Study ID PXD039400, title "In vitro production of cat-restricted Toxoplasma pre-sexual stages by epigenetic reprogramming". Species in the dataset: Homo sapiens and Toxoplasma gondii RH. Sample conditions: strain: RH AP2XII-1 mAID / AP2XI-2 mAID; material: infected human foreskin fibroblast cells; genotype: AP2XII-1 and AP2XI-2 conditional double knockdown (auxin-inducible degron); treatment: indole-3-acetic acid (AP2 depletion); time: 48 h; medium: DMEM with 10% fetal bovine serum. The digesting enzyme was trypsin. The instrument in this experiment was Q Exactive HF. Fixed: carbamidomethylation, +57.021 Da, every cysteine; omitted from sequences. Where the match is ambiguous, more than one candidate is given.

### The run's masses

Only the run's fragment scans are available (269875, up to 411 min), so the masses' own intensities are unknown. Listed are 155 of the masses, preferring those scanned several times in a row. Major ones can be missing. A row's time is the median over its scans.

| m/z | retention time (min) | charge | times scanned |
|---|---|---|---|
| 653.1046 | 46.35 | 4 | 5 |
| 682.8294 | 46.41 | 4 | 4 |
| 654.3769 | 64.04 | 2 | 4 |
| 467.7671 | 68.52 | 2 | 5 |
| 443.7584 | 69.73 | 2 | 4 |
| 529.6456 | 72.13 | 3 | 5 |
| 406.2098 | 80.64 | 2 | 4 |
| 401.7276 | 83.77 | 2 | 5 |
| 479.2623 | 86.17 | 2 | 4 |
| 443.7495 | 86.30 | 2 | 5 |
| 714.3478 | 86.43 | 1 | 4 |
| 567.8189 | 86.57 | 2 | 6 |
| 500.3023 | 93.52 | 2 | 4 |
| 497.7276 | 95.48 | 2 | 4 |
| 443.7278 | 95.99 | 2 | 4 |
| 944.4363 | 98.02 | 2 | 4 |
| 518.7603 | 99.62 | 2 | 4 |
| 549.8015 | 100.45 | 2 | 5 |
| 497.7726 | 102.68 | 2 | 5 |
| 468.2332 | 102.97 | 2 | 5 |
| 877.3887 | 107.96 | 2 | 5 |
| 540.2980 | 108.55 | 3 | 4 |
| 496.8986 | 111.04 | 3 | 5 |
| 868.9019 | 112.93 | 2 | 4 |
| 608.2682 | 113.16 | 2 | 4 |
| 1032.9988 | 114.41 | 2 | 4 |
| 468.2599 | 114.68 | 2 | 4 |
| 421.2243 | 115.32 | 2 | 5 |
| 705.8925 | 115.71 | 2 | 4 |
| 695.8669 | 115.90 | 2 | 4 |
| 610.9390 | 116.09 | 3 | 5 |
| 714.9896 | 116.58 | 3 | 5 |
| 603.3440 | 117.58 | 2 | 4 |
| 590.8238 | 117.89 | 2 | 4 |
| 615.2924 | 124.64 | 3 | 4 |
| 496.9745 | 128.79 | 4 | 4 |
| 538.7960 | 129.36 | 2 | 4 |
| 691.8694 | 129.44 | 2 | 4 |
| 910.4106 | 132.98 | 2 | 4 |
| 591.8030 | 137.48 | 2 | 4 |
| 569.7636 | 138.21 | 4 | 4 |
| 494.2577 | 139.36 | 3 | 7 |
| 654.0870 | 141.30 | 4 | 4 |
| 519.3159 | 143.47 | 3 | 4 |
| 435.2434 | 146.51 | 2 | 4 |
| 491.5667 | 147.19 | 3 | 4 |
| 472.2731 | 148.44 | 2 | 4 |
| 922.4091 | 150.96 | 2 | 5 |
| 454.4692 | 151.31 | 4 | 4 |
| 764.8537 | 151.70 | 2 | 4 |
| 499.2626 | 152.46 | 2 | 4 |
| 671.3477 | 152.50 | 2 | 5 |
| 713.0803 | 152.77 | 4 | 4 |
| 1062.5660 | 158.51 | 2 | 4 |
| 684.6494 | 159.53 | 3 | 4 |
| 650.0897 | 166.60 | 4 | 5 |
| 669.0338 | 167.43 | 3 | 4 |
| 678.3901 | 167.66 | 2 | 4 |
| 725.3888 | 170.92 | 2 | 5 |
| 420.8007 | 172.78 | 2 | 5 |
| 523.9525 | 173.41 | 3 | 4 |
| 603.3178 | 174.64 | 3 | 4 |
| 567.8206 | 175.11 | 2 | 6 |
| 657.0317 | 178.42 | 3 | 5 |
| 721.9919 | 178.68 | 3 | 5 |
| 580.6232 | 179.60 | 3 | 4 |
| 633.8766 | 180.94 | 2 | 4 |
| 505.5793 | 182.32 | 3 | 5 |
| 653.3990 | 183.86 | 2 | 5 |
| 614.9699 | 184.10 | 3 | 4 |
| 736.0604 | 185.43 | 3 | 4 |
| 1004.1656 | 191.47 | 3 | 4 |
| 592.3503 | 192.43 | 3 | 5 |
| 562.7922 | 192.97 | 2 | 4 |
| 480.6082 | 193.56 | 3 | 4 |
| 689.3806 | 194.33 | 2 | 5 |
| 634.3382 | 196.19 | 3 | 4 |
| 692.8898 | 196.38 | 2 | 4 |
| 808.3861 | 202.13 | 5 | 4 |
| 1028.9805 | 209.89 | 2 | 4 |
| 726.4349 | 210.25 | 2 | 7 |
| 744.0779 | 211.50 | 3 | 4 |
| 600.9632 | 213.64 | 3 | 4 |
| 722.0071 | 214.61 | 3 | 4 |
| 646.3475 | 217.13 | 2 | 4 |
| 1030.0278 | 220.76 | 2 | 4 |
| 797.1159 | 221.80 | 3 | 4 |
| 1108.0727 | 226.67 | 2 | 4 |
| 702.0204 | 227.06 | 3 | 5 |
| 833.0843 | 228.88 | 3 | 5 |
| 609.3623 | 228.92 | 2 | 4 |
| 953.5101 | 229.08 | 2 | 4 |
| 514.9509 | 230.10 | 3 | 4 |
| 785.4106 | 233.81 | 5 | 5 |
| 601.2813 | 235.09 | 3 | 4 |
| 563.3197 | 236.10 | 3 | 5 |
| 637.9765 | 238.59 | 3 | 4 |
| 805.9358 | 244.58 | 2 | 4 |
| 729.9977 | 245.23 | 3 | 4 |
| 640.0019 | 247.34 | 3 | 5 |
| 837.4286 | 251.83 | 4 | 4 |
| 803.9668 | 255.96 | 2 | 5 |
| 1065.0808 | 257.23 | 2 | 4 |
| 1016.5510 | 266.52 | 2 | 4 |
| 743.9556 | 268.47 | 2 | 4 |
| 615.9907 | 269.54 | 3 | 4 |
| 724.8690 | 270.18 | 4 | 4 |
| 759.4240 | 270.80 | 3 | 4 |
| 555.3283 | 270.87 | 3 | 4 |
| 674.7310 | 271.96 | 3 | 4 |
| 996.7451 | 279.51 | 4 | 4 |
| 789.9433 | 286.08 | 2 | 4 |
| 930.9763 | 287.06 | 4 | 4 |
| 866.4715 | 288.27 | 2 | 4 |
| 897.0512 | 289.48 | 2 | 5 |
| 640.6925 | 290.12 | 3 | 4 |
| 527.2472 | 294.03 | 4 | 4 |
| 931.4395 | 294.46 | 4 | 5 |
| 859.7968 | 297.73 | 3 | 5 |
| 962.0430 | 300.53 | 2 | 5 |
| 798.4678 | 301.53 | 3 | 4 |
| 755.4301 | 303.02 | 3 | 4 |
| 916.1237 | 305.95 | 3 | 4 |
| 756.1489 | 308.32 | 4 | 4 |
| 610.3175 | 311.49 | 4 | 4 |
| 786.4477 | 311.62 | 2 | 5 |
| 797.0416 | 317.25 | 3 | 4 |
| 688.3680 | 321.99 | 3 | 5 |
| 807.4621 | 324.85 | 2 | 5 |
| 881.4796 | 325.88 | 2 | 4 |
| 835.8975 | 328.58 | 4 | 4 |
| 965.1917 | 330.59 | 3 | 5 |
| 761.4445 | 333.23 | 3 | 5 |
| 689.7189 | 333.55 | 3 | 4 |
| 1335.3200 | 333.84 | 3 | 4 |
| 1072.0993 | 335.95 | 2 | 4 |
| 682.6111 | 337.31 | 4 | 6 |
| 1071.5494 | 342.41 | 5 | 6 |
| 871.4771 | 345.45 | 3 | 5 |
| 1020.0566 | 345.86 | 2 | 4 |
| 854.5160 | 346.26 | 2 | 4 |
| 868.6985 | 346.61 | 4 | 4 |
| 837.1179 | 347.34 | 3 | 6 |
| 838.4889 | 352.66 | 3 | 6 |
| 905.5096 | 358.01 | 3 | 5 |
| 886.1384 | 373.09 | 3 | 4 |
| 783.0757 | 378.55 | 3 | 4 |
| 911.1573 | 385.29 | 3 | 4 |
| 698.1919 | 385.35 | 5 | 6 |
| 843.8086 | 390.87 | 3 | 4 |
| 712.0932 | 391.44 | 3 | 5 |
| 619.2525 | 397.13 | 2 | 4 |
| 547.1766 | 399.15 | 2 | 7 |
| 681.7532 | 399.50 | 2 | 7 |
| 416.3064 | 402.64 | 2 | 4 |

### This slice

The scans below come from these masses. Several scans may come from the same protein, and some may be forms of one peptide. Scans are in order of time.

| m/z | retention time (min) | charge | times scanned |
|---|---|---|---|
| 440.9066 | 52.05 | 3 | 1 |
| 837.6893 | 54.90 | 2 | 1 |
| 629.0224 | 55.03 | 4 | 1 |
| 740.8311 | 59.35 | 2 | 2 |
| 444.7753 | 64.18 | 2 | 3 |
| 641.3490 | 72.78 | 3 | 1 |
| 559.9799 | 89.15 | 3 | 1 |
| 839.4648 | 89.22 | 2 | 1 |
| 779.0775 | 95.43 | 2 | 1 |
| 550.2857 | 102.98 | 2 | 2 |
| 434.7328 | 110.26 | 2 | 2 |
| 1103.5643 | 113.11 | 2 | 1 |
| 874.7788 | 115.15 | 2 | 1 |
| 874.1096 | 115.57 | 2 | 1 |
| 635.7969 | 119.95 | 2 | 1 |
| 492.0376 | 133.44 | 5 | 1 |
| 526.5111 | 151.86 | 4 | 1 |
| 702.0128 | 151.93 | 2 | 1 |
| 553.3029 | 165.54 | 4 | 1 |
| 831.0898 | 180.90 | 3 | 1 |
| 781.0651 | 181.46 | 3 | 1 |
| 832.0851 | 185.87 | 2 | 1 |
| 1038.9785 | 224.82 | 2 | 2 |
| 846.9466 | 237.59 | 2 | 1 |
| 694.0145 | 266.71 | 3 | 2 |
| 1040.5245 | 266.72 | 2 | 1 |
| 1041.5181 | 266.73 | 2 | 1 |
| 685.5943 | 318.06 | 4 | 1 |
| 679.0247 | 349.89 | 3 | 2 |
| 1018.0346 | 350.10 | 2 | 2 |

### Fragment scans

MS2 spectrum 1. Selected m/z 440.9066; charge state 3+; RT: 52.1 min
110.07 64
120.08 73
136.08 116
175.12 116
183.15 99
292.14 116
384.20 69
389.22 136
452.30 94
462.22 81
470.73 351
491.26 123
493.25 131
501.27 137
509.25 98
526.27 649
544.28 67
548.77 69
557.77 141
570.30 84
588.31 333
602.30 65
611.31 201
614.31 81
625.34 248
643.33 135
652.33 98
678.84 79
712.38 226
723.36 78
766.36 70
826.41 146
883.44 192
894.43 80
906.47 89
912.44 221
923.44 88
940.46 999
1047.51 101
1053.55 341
Assigned peaks: 175.12 y1 +R, 389.22 y3 +VD, 526.27 y4 +H, 625.34 y5 +V, 712.38 y6 +S, 826.41 y7 +N, 883.44 y8 +G, 940.46 y9 +G, 470.73 y9 2+, 1053.55 y10 +L, 384.20 y11 3+ +P, 509.25 y4-NH3, 923.44 y9-NH3, 462.22 y9-NH3 2+, 110.07 imm. H
Match: VAPLGGNSVHVDR (confidence 0.99)
Protein: Oligoribonuclease, putative (BN1205_094140, B6KA74, Toxoplasma gondii)

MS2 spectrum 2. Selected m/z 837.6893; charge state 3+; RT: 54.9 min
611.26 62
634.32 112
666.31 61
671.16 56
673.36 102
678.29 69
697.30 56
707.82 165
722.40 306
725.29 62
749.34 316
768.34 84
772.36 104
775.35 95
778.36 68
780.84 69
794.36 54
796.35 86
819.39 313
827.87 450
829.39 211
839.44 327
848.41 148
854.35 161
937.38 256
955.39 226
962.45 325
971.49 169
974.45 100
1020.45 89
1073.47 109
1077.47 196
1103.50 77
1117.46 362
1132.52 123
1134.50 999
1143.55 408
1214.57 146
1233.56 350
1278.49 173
Assigned peaks: 634.32 y5, 749.34 y6 +D, 848.41 y7 +V, 962.45 y8 +N, 1077.47 y9 +D, 1134.50 y10 +G, 1233.56 y11 +V, 697.30 y12 2+ +C, 611.26 b6, 854.35 b8 +NE, 955.39 b9 +T, 1278.49 b11 +YC, 1117.46 y10-NH3, 937.38 b9-H2O
Match: GMHGDLNETYCVGDNVDEDSKR (confidence 0.99)
Protein: Methionine aminopeptidase (BN1205_002930, A0A0F7V7L4, Toxoplasma gondii)

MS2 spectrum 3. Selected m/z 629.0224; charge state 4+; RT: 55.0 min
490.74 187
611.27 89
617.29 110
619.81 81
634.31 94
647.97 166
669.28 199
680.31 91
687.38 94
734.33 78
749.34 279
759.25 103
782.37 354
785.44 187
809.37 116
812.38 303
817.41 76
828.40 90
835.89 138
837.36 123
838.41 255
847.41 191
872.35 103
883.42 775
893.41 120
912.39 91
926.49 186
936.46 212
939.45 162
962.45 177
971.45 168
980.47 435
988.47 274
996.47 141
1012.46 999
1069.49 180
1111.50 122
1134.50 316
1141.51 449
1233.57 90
Assigned peaks: 634.31 y5, 749.34 y6 +D, 962.45 y8 +NV, 1134.50 y10 +GD, 1233.57 y11 +V, 617.29 y11 2+, 611.27 b6
Match: GMHGDLNETYCVGDNVDEDSKR picked at isotope +2 (confidence 0.90)
Protein: Methionine aminopeptidase (BN1205_002930, A0A0F7V7L4, Toxoplasma gondii)

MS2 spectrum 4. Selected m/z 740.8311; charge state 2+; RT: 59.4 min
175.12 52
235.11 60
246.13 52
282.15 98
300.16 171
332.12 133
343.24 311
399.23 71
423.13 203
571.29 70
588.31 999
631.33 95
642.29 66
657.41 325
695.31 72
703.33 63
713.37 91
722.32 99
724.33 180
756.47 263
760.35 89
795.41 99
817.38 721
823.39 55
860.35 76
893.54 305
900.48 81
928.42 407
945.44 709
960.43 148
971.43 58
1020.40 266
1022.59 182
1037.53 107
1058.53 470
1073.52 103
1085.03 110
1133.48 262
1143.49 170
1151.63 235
Assigned peaks: 175.12 y1 +R, 588.31 y6, 703.33 y7 +D, 760.35 y8 +G, 817.38 y9 +G, 945.44 y10 +Q, 1058.53 y11 +I, 423.13 b3 +DFC, 571.29 y6-NH3, 928.42 y10-NH3, 235.11 a2
Match: DFCIQGGDPTGTGR (confidence 0.99)
Protein: Peptidyl-prolyl cis-trans isomerase (BN1205_017840, B9PHW7, Toxoplasma gondii)
Likely co-fragmented peptide: SLQEEHVAVAQLR [z=2] - 657.41 y6, 724.33 b6, 756.47 y7, 1151.63 y10

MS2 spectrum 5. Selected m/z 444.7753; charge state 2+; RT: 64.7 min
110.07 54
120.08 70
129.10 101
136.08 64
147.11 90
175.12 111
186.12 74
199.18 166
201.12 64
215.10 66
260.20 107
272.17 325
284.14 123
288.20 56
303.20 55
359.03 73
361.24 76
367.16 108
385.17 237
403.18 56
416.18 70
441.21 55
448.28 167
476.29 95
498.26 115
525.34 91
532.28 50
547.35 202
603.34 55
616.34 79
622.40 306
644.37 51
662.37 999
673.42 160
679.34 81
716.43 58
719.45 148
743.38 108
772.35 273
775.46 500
Assigned peaks: 147.11 y1 +K, 260.20 y2 +I, 361.24 y3 +T, 448.28 y4 +S, 547.35 y5 +V, 662.37 y6 +D, 775.46 y7 +I, 129.10 y1-H2O, 644.37 y6-H2O, 199.18 a2, 215.10 int. DV, 403.18 int. DVST
Match: IIDVSTIK (confidence 0.99)
Protein: Oligoribonuclease, putative (BN1205_094140, B6KA74, Toxoplasma gondii)

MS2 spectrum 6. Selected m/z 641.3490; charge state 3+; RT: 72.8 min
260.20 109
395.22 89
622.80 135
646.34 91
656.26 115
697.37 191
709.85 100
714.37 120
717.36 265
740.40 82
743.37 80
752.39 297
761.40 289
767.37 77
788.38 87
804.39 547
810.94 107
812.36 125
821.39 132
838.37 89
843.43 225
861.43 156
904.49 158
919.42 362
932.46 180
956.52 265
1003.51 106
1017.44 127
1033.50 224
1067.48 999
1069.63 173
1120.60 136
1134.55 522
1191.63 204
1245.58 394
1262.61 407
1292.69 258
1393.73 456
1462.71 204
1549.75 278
Assigned peaks: 260.20 y2 +IK, 1120.60 y9, 1191.63 y10 +A, 1292.69 y11 +T, 1393.73 y12 +T, 697.37 y12 2+, 761.40 y13 2+ +Q, 810.94 y14 2+ +V, 752.39 y13-H2O 2+, 714.37 b7-NH3
Match: ISTVQTTATDRPIYDIK (confidence 0.90)
Protein: Peptidyl-prolyl cis-trans isomerase (BN1205_017840, B9PHW7, Toxoplasma gondii)

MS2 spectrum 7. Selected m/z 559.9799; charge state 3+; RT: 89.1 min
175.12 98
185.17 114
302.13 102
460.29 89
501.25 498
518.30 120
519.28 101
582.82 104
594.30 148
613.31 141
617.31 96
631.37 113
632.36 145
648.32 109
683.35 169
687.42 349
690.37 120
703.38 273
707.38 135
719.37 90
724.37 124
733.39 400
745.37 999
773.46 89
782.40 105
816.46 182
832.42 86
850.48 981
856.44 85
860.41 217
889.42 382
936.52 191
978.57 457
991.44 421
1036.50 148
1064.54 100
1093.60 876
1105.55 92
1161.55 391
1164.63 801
Assigned peaks: 175.12 y1 +R, 460.29 y4 +SVV, 687.42 y6 +NL, 850.48 y7 +Y, 978.57 y8 +K, 1093.60 y9 +D, 1164.63 y10 +A, 582.82 y10 2+, 632.36 y11 2+ +V, 733.39 y13 2+ +SD, 1105.55 b10, 724.37 y13-H2O 2+, 185.17 a2, 302.13 int. VSD
Match: IVSDVADKYNLSVVR (confidence 0.99)
Protein: Methionine aminopeptidase (BN1205_002930, A0A0F7V7L4, Toxoplasma gondii)
Likely co-fragmented peptide: IATGHNIIDELPPCK [z=3] - 501.25 y4, 594.30 b6, 707.38 b7, 1064.54 b10

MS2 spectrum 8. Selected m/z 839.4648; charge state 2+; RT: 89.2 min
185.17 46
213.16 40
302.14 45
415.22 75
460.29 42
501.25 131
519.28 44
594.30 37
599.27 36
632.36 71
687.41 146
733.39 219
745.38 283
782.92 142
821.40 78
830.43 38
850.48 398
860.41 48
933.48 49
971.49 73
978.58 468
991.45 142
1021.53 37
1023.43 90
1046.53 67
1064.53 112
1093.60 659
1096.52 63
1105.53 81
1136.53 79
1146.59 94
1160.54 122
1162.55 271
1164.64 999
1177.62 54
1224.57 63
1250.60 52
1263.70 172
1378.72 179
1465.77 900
The same neutral mass as scan 7, at another charge and at about the same time. Shared peaks include that scan's y4, y6, y7, y8, y9, y10, y11 2+ and y13 2+.
Assigned peaks: 460.29 y4, 687.41 y6 +NL, 850.48 y7 +Y, 978.58 y8 +K, 1093.60 y9 +D, 1164.64 y10 +A, 1263.70 y11 +V, 632.36 y11 2+, 1378.72 y12 +D, 1465.77 y13 +S, 733.39 y13 2+, 782.92 y14 2+ +V, 213.16 b2 +IV, 415.22 b4 +SD, 185.17 a2, 302.14 int. VSD
Match: IVSDVADKYNLSVVR (confidence 0.99)
Protein: Methionine aminopeptidase (BN1205_002930, A0A0F7V7L4, Toxoplasma gondii)

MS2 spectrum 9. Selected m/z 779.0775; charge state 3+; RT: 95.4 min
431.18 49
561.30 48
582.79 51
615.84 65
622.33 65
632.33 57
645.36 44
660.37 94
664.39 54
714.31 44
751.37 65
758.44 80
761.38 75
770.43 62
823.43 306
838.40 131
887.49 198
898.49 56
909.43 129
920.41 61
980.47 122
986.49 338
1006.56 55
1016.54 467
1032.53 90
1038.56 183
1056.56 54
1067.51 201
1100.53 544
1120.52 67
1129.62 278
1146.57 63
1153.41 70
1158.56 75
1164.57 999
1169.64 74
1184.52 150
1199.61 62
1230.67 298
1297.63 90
Assigned peaks: 622.33 y6, 751.37 y7 +E, 838.40 y8 +S, 909.43 y9 +A, 980.47 y10 +A, 1067.51 y11 +S, 1164.57 y12 +P, 582.79 y12 2+, 770.43 b8, 898.49 b9 +Q, 1056.56 b11 +AS, 1169.64 b12 +L, 1146.57 y12-H2O, 1038.56 b11-H2O
Match: KAVSSPSLQASLPSAASEGAGVYR picked at isotope +2 (confidence 0.90)
Protein: Peptidyl-prolyl cis-trans isomerase (BN1205_017840, B9PHW7, Toxoplasma gondii)

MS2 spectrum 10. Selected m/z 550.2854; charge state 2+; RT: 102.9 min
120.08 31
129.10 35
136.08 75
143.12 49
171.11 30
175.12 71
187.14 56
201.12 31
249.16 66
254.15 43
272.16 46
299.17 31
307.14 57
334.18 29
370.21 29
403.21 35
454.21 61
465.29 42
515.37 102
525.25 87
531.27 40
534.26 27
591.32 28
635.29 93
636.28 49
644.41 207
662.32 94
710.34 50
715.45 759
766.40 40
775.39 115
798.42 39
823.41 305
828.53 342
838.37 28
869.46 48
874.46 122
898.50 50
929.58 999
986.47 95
Assigned peaks: 307.14 y2 +CK, 454.21 y3 +F, 525.25 y4 +A, 766.40 y6 +IQ, 823.41 y7 +G, 986.47 y8 +Y, 334.18 b3 +LYG, 129.10 y1-H2O, 636.28 y5-NH3, 249.16 a2, 120.08 imm. F, 136.08 imm. Y
Match: LYGIQAFCK (confidence 0.99)
Protein: GrpE protein homolog 1, mitochondrial (GRPEL1, Q9HAV7, Homo sapiens)

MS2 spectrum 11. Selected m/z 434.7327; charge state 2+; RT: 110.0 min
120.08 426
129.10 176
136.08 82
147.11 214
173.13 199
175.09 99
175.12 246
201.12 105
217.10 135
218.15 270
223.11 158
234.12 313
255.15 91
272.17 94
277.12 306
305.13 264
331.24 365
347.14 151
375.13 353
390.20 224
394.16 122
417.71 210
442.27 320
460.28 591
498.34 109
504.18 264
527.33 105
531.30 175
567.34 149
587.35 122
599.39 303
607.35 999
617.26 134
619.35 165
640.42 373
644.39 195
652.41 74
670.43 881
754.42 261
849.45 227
Assigned peaks: 147.11 y1 +K, 218.15 y2 +A, 331.24 y3 +L, 460.28 y4 +E, 607.35 y5 +F, 754.42 y6 +F, 129.10 y1-H2O, 201.12 y2-NH3, 442.27 y4-H2O, 234.12 a2, 390.20 int. FEL, 120.08 imm. F
Match: NFFELAK (confidence 0.99)
Protein: Peptidyl-prolyl cis-trans isomerase (BN1205_017840, B9PHW7, Toxoplasma gondii)

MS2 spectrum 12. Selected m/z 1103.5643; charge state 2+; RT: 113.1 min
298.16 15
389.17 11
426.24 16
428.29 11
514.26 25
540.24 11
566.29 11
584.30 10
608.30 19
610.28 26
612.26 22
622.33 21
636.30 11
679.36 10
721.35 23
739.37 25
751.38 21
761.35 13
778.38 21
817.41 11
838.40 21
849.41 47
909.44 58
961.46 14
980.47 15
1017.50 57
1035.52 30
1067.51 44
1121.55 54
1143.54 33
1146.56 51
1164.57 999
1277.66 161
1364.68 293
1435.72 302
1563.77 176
Assigned peaks: 622.33 y6, 751.38 y7 +E, 838.40 y8 +S, 909.44 y9 +A, 980.47 y10 +A, 1067.51 y11 +S, 1164.57 y12 +P, 1277.66 y13 +L, 1364.68 y14 +S, 1435.72 y15 +A, 1563.77 y16 +Q, 1146.56 y12-H2O, 426.24 int. PSLQ
Match: AVSSPSLQASLPSAASEGAGVYR picked at isotope +1 (confidence 0.99)
Protein: Peptidyl-prolyl cis-trans isomerase (BN1205_017840, B9PHW7, Toxoplasma gondii)

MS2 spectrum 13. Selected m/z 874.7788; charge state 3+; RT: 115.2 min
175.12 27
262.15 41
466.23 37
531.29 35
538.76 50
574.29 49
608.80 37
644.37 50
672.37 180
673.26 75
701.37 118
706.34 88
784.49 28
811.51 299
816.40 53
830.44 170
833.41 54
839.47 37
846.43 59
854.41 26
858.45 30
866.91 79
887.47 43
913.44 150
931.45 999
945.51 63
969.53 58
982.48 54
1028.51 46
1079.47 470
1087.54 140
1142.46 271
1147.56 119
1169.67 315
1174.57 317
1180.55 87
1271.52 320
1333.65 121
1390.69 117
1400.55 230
Assigned peaks: 175.12 y1 +R, 262.15 y2 +S, 706.34 y6, 931.45 y8 +PQ, 466.23 y8 2+, 1087.54 y10 +GV, 1174.57 y11 +S, 887.47 b8, 1333.65 b12, 913.44 y8-H2O, 701.37 int. PPHIQQ
Match: SVPPHIQQPDYALSGVPQSELDSR picked at isotope +2 (confidence 0.90)
Protein: Methionine aminopeptidase (BN1205_002930, A0A0F7V7L4, Toxoplasma gondii)

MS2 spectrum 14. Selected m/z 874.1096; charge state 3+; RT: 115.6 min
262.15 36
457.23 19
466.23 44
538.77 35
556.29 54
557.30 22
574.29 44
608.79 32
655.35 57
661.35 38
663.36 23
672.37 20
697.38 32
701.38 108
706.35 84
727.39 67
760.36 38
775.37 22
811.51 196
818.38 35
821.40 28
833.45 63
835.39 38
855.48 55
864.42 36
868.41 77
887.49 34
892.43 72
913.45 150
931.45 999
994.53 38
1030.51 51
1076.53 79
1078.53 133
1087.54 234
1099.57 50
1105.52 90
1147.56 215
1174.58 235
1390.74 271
Assigned peaks: 262.15 y2 +SR, 706.35 y6, 931.45 y8 +PQ, 466.23 y8 2+, 1030.51 y9 +V, 1087.54 y10 +G, 1174.58 y11 +S, 887.49 b8, 1099.57 b10 +PD, 913.45 y8-H2O, 457.23 y8-H2O 2+, 701.38 int. PPHIQQ
Match: SVPPHIQQPDYALSGVPQSELDSR (confidence 0.90)
Protein: Methionine aminopeptidase (BN1205_002930, A0A0F7V7L4, Toxoplasma gondii)

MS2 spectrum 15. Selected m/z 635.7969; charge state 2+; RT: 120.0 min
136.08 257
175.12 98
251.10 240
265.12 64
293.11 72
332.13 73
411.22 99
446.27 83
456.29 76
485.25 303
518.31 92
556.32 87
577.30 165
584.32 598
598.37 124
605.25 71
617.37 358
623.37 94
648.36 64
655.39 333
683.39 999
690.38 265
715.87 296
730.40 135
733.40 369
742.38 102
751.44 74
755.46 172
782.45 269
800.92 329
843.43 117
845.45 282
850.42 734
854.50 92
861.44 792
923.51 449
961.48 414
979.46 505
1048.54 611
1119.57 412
Assigned peaks: 446.27 y4, 577.30 y5 +M, 690.38 y6 +L, 850.42 y7 +C, 979.46 y8 +E, 136.08 imm. Y
Match: GAYECLMEAVK (confidence 0.99)
Protein: Methionine aminopeptidase (BN1205_002930, A0A0F7V7L4, Toxoplasma gondii)

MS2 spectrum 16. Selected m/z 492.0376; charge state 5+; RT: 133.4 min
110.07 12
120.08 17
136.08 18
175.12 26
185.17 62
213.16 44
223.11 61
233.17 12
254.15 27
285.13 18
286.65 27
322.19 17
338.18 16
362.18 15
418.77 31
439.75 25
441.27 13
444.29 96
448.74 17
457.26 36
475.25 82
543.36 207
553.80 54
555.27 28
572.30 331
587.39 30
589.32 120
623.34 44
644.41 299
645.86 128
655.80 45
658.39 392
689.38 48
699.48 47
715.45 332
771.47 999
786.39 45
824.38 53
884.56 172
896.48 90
Assigned peaks: 175.12 y1 +R, 338.18 y2 +Y, 572.30 y4 +PH, 286.65 y4 2+, 896.48 y7 +PNI, 555.27 y4-NH3, 223.11 a2, 110.07 imm. H, 120.08 imm. F, 136.08 imm. Y
Match: SYCGHGIGELFHTTPNIPHYR (confidence 0.60)
Protein: Methionine aminopeptidase (BN1205_002930, A0A0F7V7L4, Toxoplasma gondii), if the peptide is right
Likely co-fragmented peptide: VLLDVGIVR [z=2] - 213.16 b2, 441.27 b4, 444.29 y4, 543.36 y5, 658.39 y6, 771.47 y7, 884.56 y8

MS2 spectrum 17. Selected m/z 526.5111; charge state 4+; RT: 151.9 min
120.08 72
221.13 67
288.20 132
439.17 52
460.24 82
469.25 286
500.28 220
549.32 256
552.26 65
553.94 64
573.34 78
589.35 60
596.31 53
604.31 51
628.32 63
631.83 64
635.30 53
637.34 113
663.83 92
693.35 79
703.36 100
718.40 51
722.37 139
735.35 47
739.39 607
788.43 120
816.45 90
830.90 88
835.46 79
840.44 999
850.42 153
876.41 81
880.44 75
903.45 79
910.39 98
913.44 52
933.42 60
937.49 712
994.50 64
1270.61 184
Assigned peaks: 288.20 y2 +LR, 500.28 y4 +PD, 637.34 y5 +H, 994.50 y8 +DEI, 1270.61 y10 +FE, 553.94 y14 3+, 120.08 imm. F
Match: GGESIFGGKFEDEIHPDLR (confidence 0.90)
Protein: Peptidyl-prolyl cis-trans isomerase (BN1205_017840, B9PHW7, Toxoplasma gondii)

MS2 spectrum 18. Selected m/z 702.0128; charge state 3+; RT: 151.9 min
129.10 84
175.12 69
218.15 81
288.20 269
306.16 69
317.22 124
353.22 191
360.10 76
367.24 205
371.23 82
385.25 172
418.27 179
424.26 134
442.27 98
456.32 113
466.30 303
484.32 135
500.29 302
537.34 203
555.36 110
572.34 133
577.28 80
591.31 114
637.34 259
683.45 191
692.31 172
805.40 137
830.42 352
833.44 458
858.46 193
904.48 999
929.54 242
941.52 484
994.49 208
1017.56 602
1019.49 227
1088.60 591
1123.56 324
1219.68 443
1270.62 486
Assigned peaks: 175.12 y1 +R, 288.20 y2 +L, 500.29 y4 +PD, 637.34 y5 +H, 994.49 y8 +DEI, 1123.56 y9 +E, 1270.62 y10 +F, 830.42 y14 2+
Match: GGESIFGGKFEDEIHPDLR picked at isotope +1 (confidence 0.90)
Protein: Peptidyl-prolyl cis-trans isomerase (BN1205_017840, B9PHW7, Toxoplasma gondii)

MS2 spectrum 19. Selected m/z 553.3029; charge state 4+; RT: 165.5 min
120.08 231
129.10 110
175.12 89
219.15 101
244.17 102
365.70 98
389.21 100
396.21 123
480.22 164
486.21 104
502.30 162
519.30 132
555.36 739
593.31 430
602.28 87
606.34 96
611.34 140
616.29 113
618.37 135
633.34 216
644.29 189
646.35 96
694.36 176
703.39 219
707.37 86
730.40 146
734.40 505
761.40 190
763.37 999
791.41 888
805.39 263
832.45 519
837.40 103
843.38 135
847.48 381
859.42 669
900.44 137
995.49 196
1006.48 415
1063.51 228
Assigned peaks: 389.21 y4, 502.30 y5 +I, 633.34 y6 +M, 730.40 y7 +P, 365.70 y7 2+, 859.42 y8 +E, 129.10 y1-H2O, 611.34 b12-NH3 2+, 120.08 imm. F
Match: AIGVMKPGHVFTIEPMINAGK (confidence 0.90)
Protein: Methionine aminopeptidase (BN1205_002930, A0A0F7V7L4, Toxoplasma gondii)

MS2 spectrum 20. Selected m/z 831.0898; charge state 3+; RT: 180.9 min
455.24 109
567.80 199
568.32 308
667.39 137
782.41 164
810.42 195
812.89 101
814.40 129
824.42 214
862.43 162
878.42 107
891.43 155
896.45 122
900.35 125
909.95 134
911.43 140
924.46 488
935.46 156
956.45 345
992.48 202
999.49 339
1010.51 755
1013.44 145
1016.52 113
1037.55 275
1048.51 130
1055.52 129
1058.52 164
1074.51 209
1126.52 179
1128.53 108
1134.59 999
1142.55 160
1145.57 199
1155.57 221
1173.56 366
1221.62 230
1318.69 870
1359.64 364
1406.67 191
Assigned peaks: 810.42 y6, 924.46 y7 +N, 1037.55 y8 +L, 1134.59 y9 +P, 567.80 y9 2+, 1221.62 y10 +S, 1318.69 y11 +P, 455.24 b4, 568.32 b5 +I, 667.39 b6 +V, 782.41 b7 +D, 896.45 b8 +N, 1010.51 b10 +GG, 1173.56 b11 +Y, 935.46 b9-H2O, 992.48 b10-H2O, 1155.57 b11-H2O, 1145.57 a11
Match: VHAFIVDNGGYPSPLNYQQFPK (confidence 0.99)
Protein: Methionine aminopeptidase (BN1205_002930, A0A0F7V7L4, Toxoplasma gondii)

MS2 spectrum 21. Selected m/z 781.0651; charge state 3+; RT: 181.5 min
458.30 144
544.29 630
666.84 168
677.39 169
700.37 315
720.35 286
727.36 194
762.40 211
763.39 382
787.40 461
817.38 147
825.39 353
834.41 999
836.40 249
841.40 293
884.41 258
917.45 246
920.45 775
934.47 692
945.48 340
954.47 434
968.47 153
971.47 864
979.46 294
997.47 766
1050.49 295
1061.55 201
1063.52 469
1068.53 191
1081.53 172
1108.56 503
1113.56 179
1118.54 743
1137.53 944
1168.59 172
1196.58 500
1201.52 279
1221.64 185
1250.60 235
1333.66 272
Assigned peaks: 544.29 y6, 700.37 y8 +GV, 787.40 y9 +S, 934.47 y10 +F, 1063.52 y11 +E, 917.45 y10-NH3, 841.40 b16-NH3 2+
Match: TDHLISISPSNLEFSGVPGASGR (confidence 0.60)
Protein: Amine-terminal region of chorein, A TM vesicle-mediated sorter (BN1205_023690, B9Q4U1, Toxoplasma gondii), if the peptide is right

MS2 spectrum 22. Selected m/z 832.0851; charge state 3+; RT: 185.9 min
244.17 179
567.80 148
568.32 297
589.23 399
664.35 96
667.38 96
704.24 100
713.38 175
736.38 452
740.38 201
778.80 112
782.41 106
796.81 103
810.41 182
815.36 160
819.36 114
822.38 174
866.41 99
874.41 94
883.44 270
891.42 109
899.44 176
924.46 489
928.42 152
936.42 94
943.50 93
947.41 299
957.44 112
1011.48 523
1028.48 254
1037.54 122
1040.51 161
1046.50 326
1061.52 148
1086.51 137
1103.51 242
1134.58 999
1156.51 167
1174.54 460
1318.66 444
Assigned peaks: 244.17 y2 +PK, 810.41 y6, 924.46 y7 +N, 1037.54 y8 +L, 1134.58 y9 +P, 567.80 y9 2+, 1318.66 y11 +PS, 568.32 b5, 667.38 b6 +V, 782.41 b7 +D, 1011.48 b10 +N[+0.9840]GG, 1174.54 b11 +Y, 1156.51 b11-H2O
Match: VHAFIVDN[+0.9840]GGYPSPLNYQQFPK picked at isotope +2 (confidence 0.90)
Protein: Methionine aminopeptidase (BN1205_002930, A0A0F7V7L4, Toxoplasma gondii)

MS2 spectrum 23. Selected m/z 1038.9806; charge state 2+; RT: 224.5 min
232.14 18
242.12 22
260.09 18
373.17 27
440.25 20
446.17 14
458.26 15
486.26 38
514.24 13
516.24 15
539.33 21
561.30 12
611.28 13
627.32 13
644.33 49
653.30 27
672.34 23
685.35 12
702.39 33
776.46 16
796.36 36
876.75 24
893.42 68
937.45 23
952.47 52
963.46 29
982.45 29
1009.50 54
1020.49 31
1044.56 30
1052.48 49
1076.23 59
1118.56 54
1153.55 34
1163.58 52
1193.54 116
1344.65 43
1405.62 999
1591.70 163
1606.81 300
Assigned peaks: 232.14 y2 +GR, 561.30 y5 +TID, 893.42 y8 +TAC, 1193.54 y10 +NW, 1405.62 y12 +PD, 1591.70 y13 +W, 796.36 y13 2+, 260.09 b3 +SGD, 373.17 b4 +L, 486.26 b5 +L, 672.34 b6 +W, 458.26 a5
Match: SGDLLWPDNWTACTIDGR (confidence 0.90)
Protein: Methionine aminopeptidase (BN1205_002930, A0A0F7V7L4, Toxoplasma gondii)

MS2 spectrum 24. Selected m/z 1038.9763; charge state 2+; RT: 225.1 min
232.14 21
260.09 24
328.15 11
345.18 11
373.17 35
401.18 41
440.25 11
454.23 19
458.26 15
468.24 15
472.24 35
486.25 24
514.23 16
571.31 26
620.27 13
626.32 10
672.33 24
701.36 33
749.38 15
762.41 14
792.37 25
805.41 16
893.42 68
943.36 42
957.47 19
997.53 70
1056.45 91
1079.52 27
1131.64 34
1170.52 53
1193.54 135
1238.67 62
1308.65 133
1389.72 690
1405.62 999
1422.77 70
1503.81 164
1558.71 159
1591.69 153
The same precursor as scan 23. The peaks in common include scan 23's b4, b5, b6, y2, y8, y10, y12 and y13.
Assigned peaks: 232.14 y2 +GR, 792.37 y7, 893.42 y8 +T, 1193.54 y10 +NW, 1405.62 y12 +PD, 1591.69 y13 +W, 260.09 b3 +SGD, 373.17 b4 +L, 486.25 b5 +L, 672.33 b6 +W, 468.24 b5-H2O, 345.18 a4, 458.26 a5
Match: SGDLLWPDNWTACTIDGR (confidence 0.90)
Protein: Methionine aminopeptidase (BN1205_002930, A0A0F7V7L4, Toxoplasma gondii)

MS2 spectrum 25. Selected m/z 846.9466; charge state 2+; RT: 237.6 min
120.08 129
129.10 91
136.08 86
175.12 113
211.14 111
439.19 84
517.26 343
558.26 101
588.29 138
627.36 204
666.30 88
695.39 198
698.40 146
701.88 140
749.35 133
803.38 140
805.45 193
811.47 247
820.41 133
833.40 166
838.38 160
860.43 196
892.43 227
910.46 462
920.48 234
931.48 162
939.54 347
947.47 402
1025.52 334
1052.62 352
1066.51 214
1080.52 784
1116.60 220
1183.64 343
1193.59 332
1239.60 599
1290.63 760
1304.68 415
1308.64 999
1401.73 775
Assigned peaks: none made
Match: unidentified

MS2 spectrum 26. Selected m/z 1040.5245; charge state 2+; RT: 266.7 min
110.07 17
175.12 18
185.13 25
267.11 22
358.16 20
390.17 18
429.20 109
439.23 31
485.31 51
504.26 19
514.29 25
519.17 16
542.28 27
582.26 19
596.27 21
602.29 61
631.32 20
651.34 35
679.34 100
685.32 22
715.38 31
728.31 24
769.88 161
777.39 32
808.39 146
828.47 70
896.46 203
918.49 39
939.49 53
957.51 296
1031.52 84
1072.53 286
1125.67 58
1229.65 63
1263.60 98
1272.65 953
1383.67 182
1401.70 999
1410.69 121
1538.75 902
Assigned peaks: 175.12 y1 +R, 439.23 y3 +YT, 602.29 y4 +Y, 715.38 y5 +L, 828.47 y6 +L, 957.51 y7 +E, 1072.53 y8 +D, 1272.65 y10 +SI, 1401.70 y11 +E, 1538.75 y12 +H, 769.88 y12 2+, 185.13 b2 +AL, 429.20 b4 +ED, 542.28 b5 +I, 679.34 b6 +H, 808.39 b7 +E, 939.49 y7-H2O, 1383.67 y11-H2O, 651.34 a6, 1031.52 precursor-H2O 2+, 267.11 int. HE, 358.16 int. LED, 110.07 imm. H
Match: ALEDIHESIDELLYYTR (confidence 0.90)
Protein: Oligoribonuclease, putative (BN1205_094140, B6KA74, Toxoplasma gondii)

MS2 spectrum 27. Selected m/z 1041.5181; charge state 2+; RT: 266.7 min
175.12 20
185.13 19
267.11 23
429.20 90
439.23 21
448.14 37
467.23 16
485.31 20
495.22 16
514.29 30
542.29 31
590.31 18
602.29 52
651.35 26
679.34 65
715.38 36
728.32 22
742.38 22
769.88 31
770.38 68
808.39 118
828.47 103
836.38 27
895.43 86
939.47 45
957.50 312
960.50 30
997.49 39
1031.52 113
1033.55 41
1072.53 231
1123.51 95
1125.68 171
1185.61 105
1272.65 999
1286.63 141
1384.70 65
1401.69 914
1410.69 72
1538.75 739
Assigned peaks: 175.12 y1 +R, 439.23 y3 +YT, 602.29 y4 +Y, 715.38 y5 +L, 828.47 y6 +L, 957.50 y7 +E, 1072.53 y8 +D, 1185.61 y9 +I, 1272.65 y10 +S, 1401.69 y11 +E, 1538.75 y12 +H, 769.88 y12 2+, 185.13 b2 +AL, 429.20 b4 +ED, 542.29 b5 +I, 679.34 b6 +H, 808.39 b7 +E, 1123.51 b10 +SID, 514.29 a5, 651.35 a6, 1031.52 precursor-H2O 2+, 267.11 int. HE, 495.22 int. EDIH, 770.38 y12 2+ M+1
Match: ALEDIHESIDELLYYTR picked at isotope +2 (confidence 0.99)
Protein: Oligoribonuclease, putative (BN1205_094140, B6KA74, Toxoplasma gondii)

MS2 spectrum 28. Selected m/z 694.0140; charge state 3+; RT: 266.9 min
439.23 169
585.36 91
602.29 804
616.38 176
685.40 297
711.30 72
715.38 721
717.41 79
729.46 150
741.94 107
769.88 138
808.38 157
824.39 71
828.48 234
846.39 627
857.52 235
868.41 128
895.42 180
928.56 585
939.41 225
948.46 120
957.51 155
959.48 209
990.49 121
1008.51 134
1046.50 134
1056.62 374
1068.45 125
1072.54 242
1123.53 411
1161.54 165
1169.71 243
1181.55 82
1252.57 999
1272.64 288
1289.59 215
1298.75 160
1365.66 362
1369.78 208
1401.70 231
The same neutral mass as scan 26, in a different charge state and at about the same time. Shared peaks include scan 26's y3, y4, y5, y7, y8, y10, y11 and y12 2+.
Assigned peaks: 439.23 y3 +YTR, 602.29 y4 +Y, 715.38 y5 +L, 957.51 y7 +EL, 1072.54 y8 +D, 1272.64 y10 +SI, 1401.70 y11 +E, 769.88 y12 2+ +H, 948.46 y15 2+ +EDI, 808.38 b7, 895.42 b8 +S, 1008.51 b9 +I, 1123.53 b10 +D, 1252.57 b11 +E, 1365.66 b12 +L, 990.49 b9-H2O
Match: ALEDIHESIDELLYYTR (confidence 0.99)
Protein: Oligoribonuclease, putative (BN1205_094140, B6KA74, Toxoplasma gondii)

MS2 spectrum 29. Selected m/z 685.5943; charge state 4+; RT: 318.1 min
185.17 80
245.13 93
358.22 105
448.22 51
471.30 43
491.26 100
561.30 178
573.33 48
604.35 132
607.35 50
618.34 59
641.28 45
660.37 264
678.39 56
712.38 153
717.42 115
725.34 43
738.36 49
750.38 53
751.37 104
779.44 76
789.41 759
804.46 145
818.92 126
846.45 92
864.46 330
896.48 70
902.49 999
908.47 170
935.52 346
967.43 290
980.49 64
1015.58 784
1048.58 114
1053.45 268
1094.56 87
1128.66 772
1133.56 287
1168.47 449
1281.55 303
Assigned peaks: 1053.45 y8, 1168.47 y9 +D, 1281.55 y10 +L, 641.28 y10 2+, 967.43 y16 2+, 185.17 a2
Match: IVGPNLIVHASDELLDGMDEWCKK (confidence 0.60)
Protein: Oligoribonuclease, putative (BN1205_094140, B6KA74, Toxoplasma gondii), if the peptide is right

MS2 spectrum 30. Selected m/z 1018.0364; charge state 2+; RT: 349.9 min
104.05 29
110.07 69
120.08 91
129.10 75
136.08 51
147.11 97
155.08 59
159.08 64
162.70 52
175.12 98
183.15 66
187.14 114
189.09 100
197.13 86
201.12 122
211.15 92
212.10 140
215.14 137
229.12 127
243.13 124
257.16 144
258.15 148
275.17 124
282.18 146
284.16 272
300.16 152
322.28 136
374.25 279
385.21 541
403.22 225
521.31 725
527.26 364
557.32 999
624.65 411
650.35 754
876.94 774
Assigned peaks: 147.11 y1 +K, 275.17 y2 +Q, 374.25 y3 +V, 521.31 y4 +F, 650.35 y5 +E, 189.09 b2 +ST, 403.22 b4 +LT, 129.10 y1-H2O, 258.15 y2-NH3, 284.16 b3-H2O, 385.21 b4-H2O, 187.14 int. TL-CO, 197.13 int. TL-H2O, 215.14 int. TL, 243.13 int. LE, 300.16 int. LAD, 120.08 imm. F
Match: STLTLADAEEQILEFVQK (confidence 0.90)
Protein: Oligoribonuclease, putative (BN1205_094140, B6KA74, Toxoplasma gondii)

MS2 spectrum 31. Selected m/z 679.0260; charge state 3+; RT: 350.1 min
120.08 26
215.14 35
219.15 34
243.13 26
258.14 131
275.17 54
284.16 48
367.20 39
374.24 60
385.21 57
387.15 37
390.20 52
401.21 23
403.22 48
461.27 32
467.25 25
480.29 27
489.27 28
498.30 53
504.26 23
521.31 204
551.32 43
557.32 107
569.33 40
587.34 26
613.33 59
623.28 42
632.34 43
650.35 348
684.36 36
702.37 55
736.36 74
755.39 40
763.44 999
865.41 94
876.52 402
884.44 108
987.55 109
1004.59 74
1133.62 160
Same neutral mass as scan 30, in a different charge state and at about the same time. Recurring here: scan 30's b4, y2, y3, y4 and y5.
Assigned peaks: 275.17 y2 +QK, 374.24 y3 +V, 521.31 y4 +F, 650.35 y5 +E, 763.44 y6 +L, 876.52 y7 +I, 1004.59 y8 +Q, 1133.62 y9 +E, 403.22 b4, 587.34 b6 +LA, 702.37 b7 +D, 632.34 y5-H2O, 987.55 y8-NH3, 284.16 b3-H2O, 385.21 b4-H2O, 498.30 b5-H2O, 569.33 b6-H2O, 684.36 b7-H2O, 755.39 b8-H2O, 884.44 b9-H2O, 215.14 int. TL, 243.13 int. LE, 387.15 int. EEQ, 390.20 int. LEF, 401.21 int. TLAD, 489.27 int. LEFV, 120.08 imm. F
Match: STLTLADAEEQILEFVQK (confidence 0.99)
Protein: Oligoribonuclease, putative (BN1205_094140, B6KA74, Toxoplasma gondii)

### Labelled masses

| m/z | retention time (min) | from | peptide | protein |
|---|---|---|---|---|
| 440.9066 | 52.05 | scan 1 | VAPLGGNSVHVDR | Oligoribonuclease, putative (B6KA74) |
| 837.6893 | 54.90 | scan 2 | GMHGDLNETYCVGDNVDEDSKR | Methionine aminopeptidase (A0A0F7V7L4) |
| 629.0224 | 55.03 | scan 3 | GMHGDLNETYCVGDNVDEDSKR picked at isotope +2 | Methionine aminopeptidase (A0A0F7V7L4) |
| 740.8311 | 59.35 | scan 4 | DFCIQGGDPTGTGR | Peptidyl-prolyl cis-trans isomerase (B9PHW7) |
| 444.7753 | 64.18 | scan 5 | IIDVSTIK | Oligoribonuclease, putative (B6KA74) |
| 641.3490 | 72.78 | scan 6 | ISTVQTTATDRPIYDIK | Peptidyl-prolyl cis-trans isomerase (B9PHW7) |
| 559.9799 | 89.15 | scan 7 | IVSDVADKYNLSVVR | Methionine aminopeptidase (A0A0F7V7L4) |
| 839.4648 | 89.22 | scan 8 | IVSDVADKYNLSVVR | Methionine aminopeptidase (A0A0F7V7L4) |
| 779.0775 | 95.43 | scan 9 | KAVSSPSLQASLPSAASEGAGVYR picked at isotope +2 | Peptidyl-prolyl cis-trans isomerase (B9PHW7) |
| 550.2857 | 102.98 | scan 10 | LYGIQAFCK | GRPEL1 |
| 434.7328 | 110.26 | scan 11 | NFFELAK | Peptidyl-prolyl cis-trans isomerase (B9PHW7) |
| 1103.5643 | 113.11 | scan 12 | AVSSPSLQASLPSAASEGAGVYR picked at isotope +1 | Peptidyl-prolyl cis-trans isomerase (B9PHW7) |
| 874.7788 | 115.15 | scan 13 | SVPPHIQQPDYALSGVPQSELDSR picked at isotope +2 | Methionine aminopeptidase (A0A0F7V7L4) |
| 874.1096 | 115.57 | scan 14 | SVPPHIQQPDYALSGVPQSELDSR | Methionine aminopeptidase (A0A0F7V7L4) |
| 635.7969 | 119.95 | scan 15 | GAYECLMEAVK | Methionine aminopeptidase (A0A0F7V7L4) |
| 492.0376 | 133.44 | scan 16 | SYCGHGIGELFHTTPNIPHYR (uncertain) | Methionine aminopeptidase (A0A0F7V7L4), if the peptide is right |
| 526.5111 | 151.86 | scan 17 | GGESIFGGKFEDEIHPDLR | Peptidyl-prolyl cis-trans isomerase (B9PHW7) |
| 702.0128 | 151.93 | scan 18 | GGESIFGGKFEDEIHPDLR picked at isotope +1 | Peptidyl-prolyl cis-trans isomerase (B9PHW7) |
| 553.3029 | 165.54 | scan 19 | AIGVMKPGHVFTIEPMINAGK | Methionine aminopeptidase (A0A0F7V7L4) |
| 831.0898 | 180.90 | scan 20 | VHAFIVDNGGYPSPLNYQQFPK | Methionine aminopeptidase (A0A0F7V7L4) |
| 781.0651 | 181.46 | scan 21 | TDHLISISPSNLEFSGVPGASGR (uncertain) | Amine-terminal region of chorein, A TM vesicle-mediated sorter (B9Q4U1), if the peptide is right |
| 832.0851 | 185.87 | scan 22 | VHAFIVDN[+0.9840]GGYPSPLNYQQFPK picked at isotope +2 | Methionine aminopeptidase (A0A0F7V7L4) |
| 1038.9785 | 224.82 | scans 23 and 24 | SGDLLWPDNWTACTIDGR | Methionine aminopeptidase (A0A0F7V7L4) |
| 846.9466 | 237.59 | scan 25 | unassigned | - |
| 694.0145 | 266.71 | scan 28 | ALEDIHESIDELLYYTR | Oligoribonuclease, putative (B6KA74) |
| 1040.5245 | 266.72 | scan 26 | ALEDIHESIDELLYYTR | Oligoribonuclease, putative (B6KA74) |
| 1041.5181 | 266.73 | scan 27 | ALEDIHESIDELLYYTR picked at isotope +2 | Oligoribonuclease, putative (B6KA74) |
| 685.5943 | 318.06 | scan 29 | IVGPNLIVHASDELLDGMDEWCKK (uncertain) | Oligoribonuclease, putative (B6KA74), if the peptide is right |
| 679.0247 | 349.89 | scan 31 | STLTLADAEEQILEFVQK | Oligoribonuclease, putative (B6KA74) |
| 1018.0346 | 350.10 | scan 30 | STLTLADAEEQILEFVQK | Oligoribonuclease, putative (B6KA74) |

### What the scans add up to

- Scans 1, 5, 26, 27, 28, 30 and 31: 4 peptides of Oligoribonuclease, putative (BN1205_094140, B6KA74, Toxoplasma gondii). These scans cover residues 262-279, 286-298, 316-323 and 344-360 of its 367 residues. Scan 29 may belong here too.
- Scans 2, 3, 7, 8, 13, 14, 15, 19, 20, 22, 23 and 24: 7 peptides of Methionine aminopeptidase (BN1205_002930, A0A0F7V7L4, Toxoplasma gondii). These scans cover residues 124-147, 194-215, 251-272, 276-286, 300-314 and 339-377 of its 416 residues. Scan 16 may belong here too.
- Scans 4, 6, 9, 11, 12, 17 and 18: 6 peptides of Peptidyl-prolyl cis-trans isomerase (BN1205_017840, B9PHW7, Toxoplasma gondii). These scans cover residues 12-35, 64-70, 85-117 and 168-184 of its 195 residues.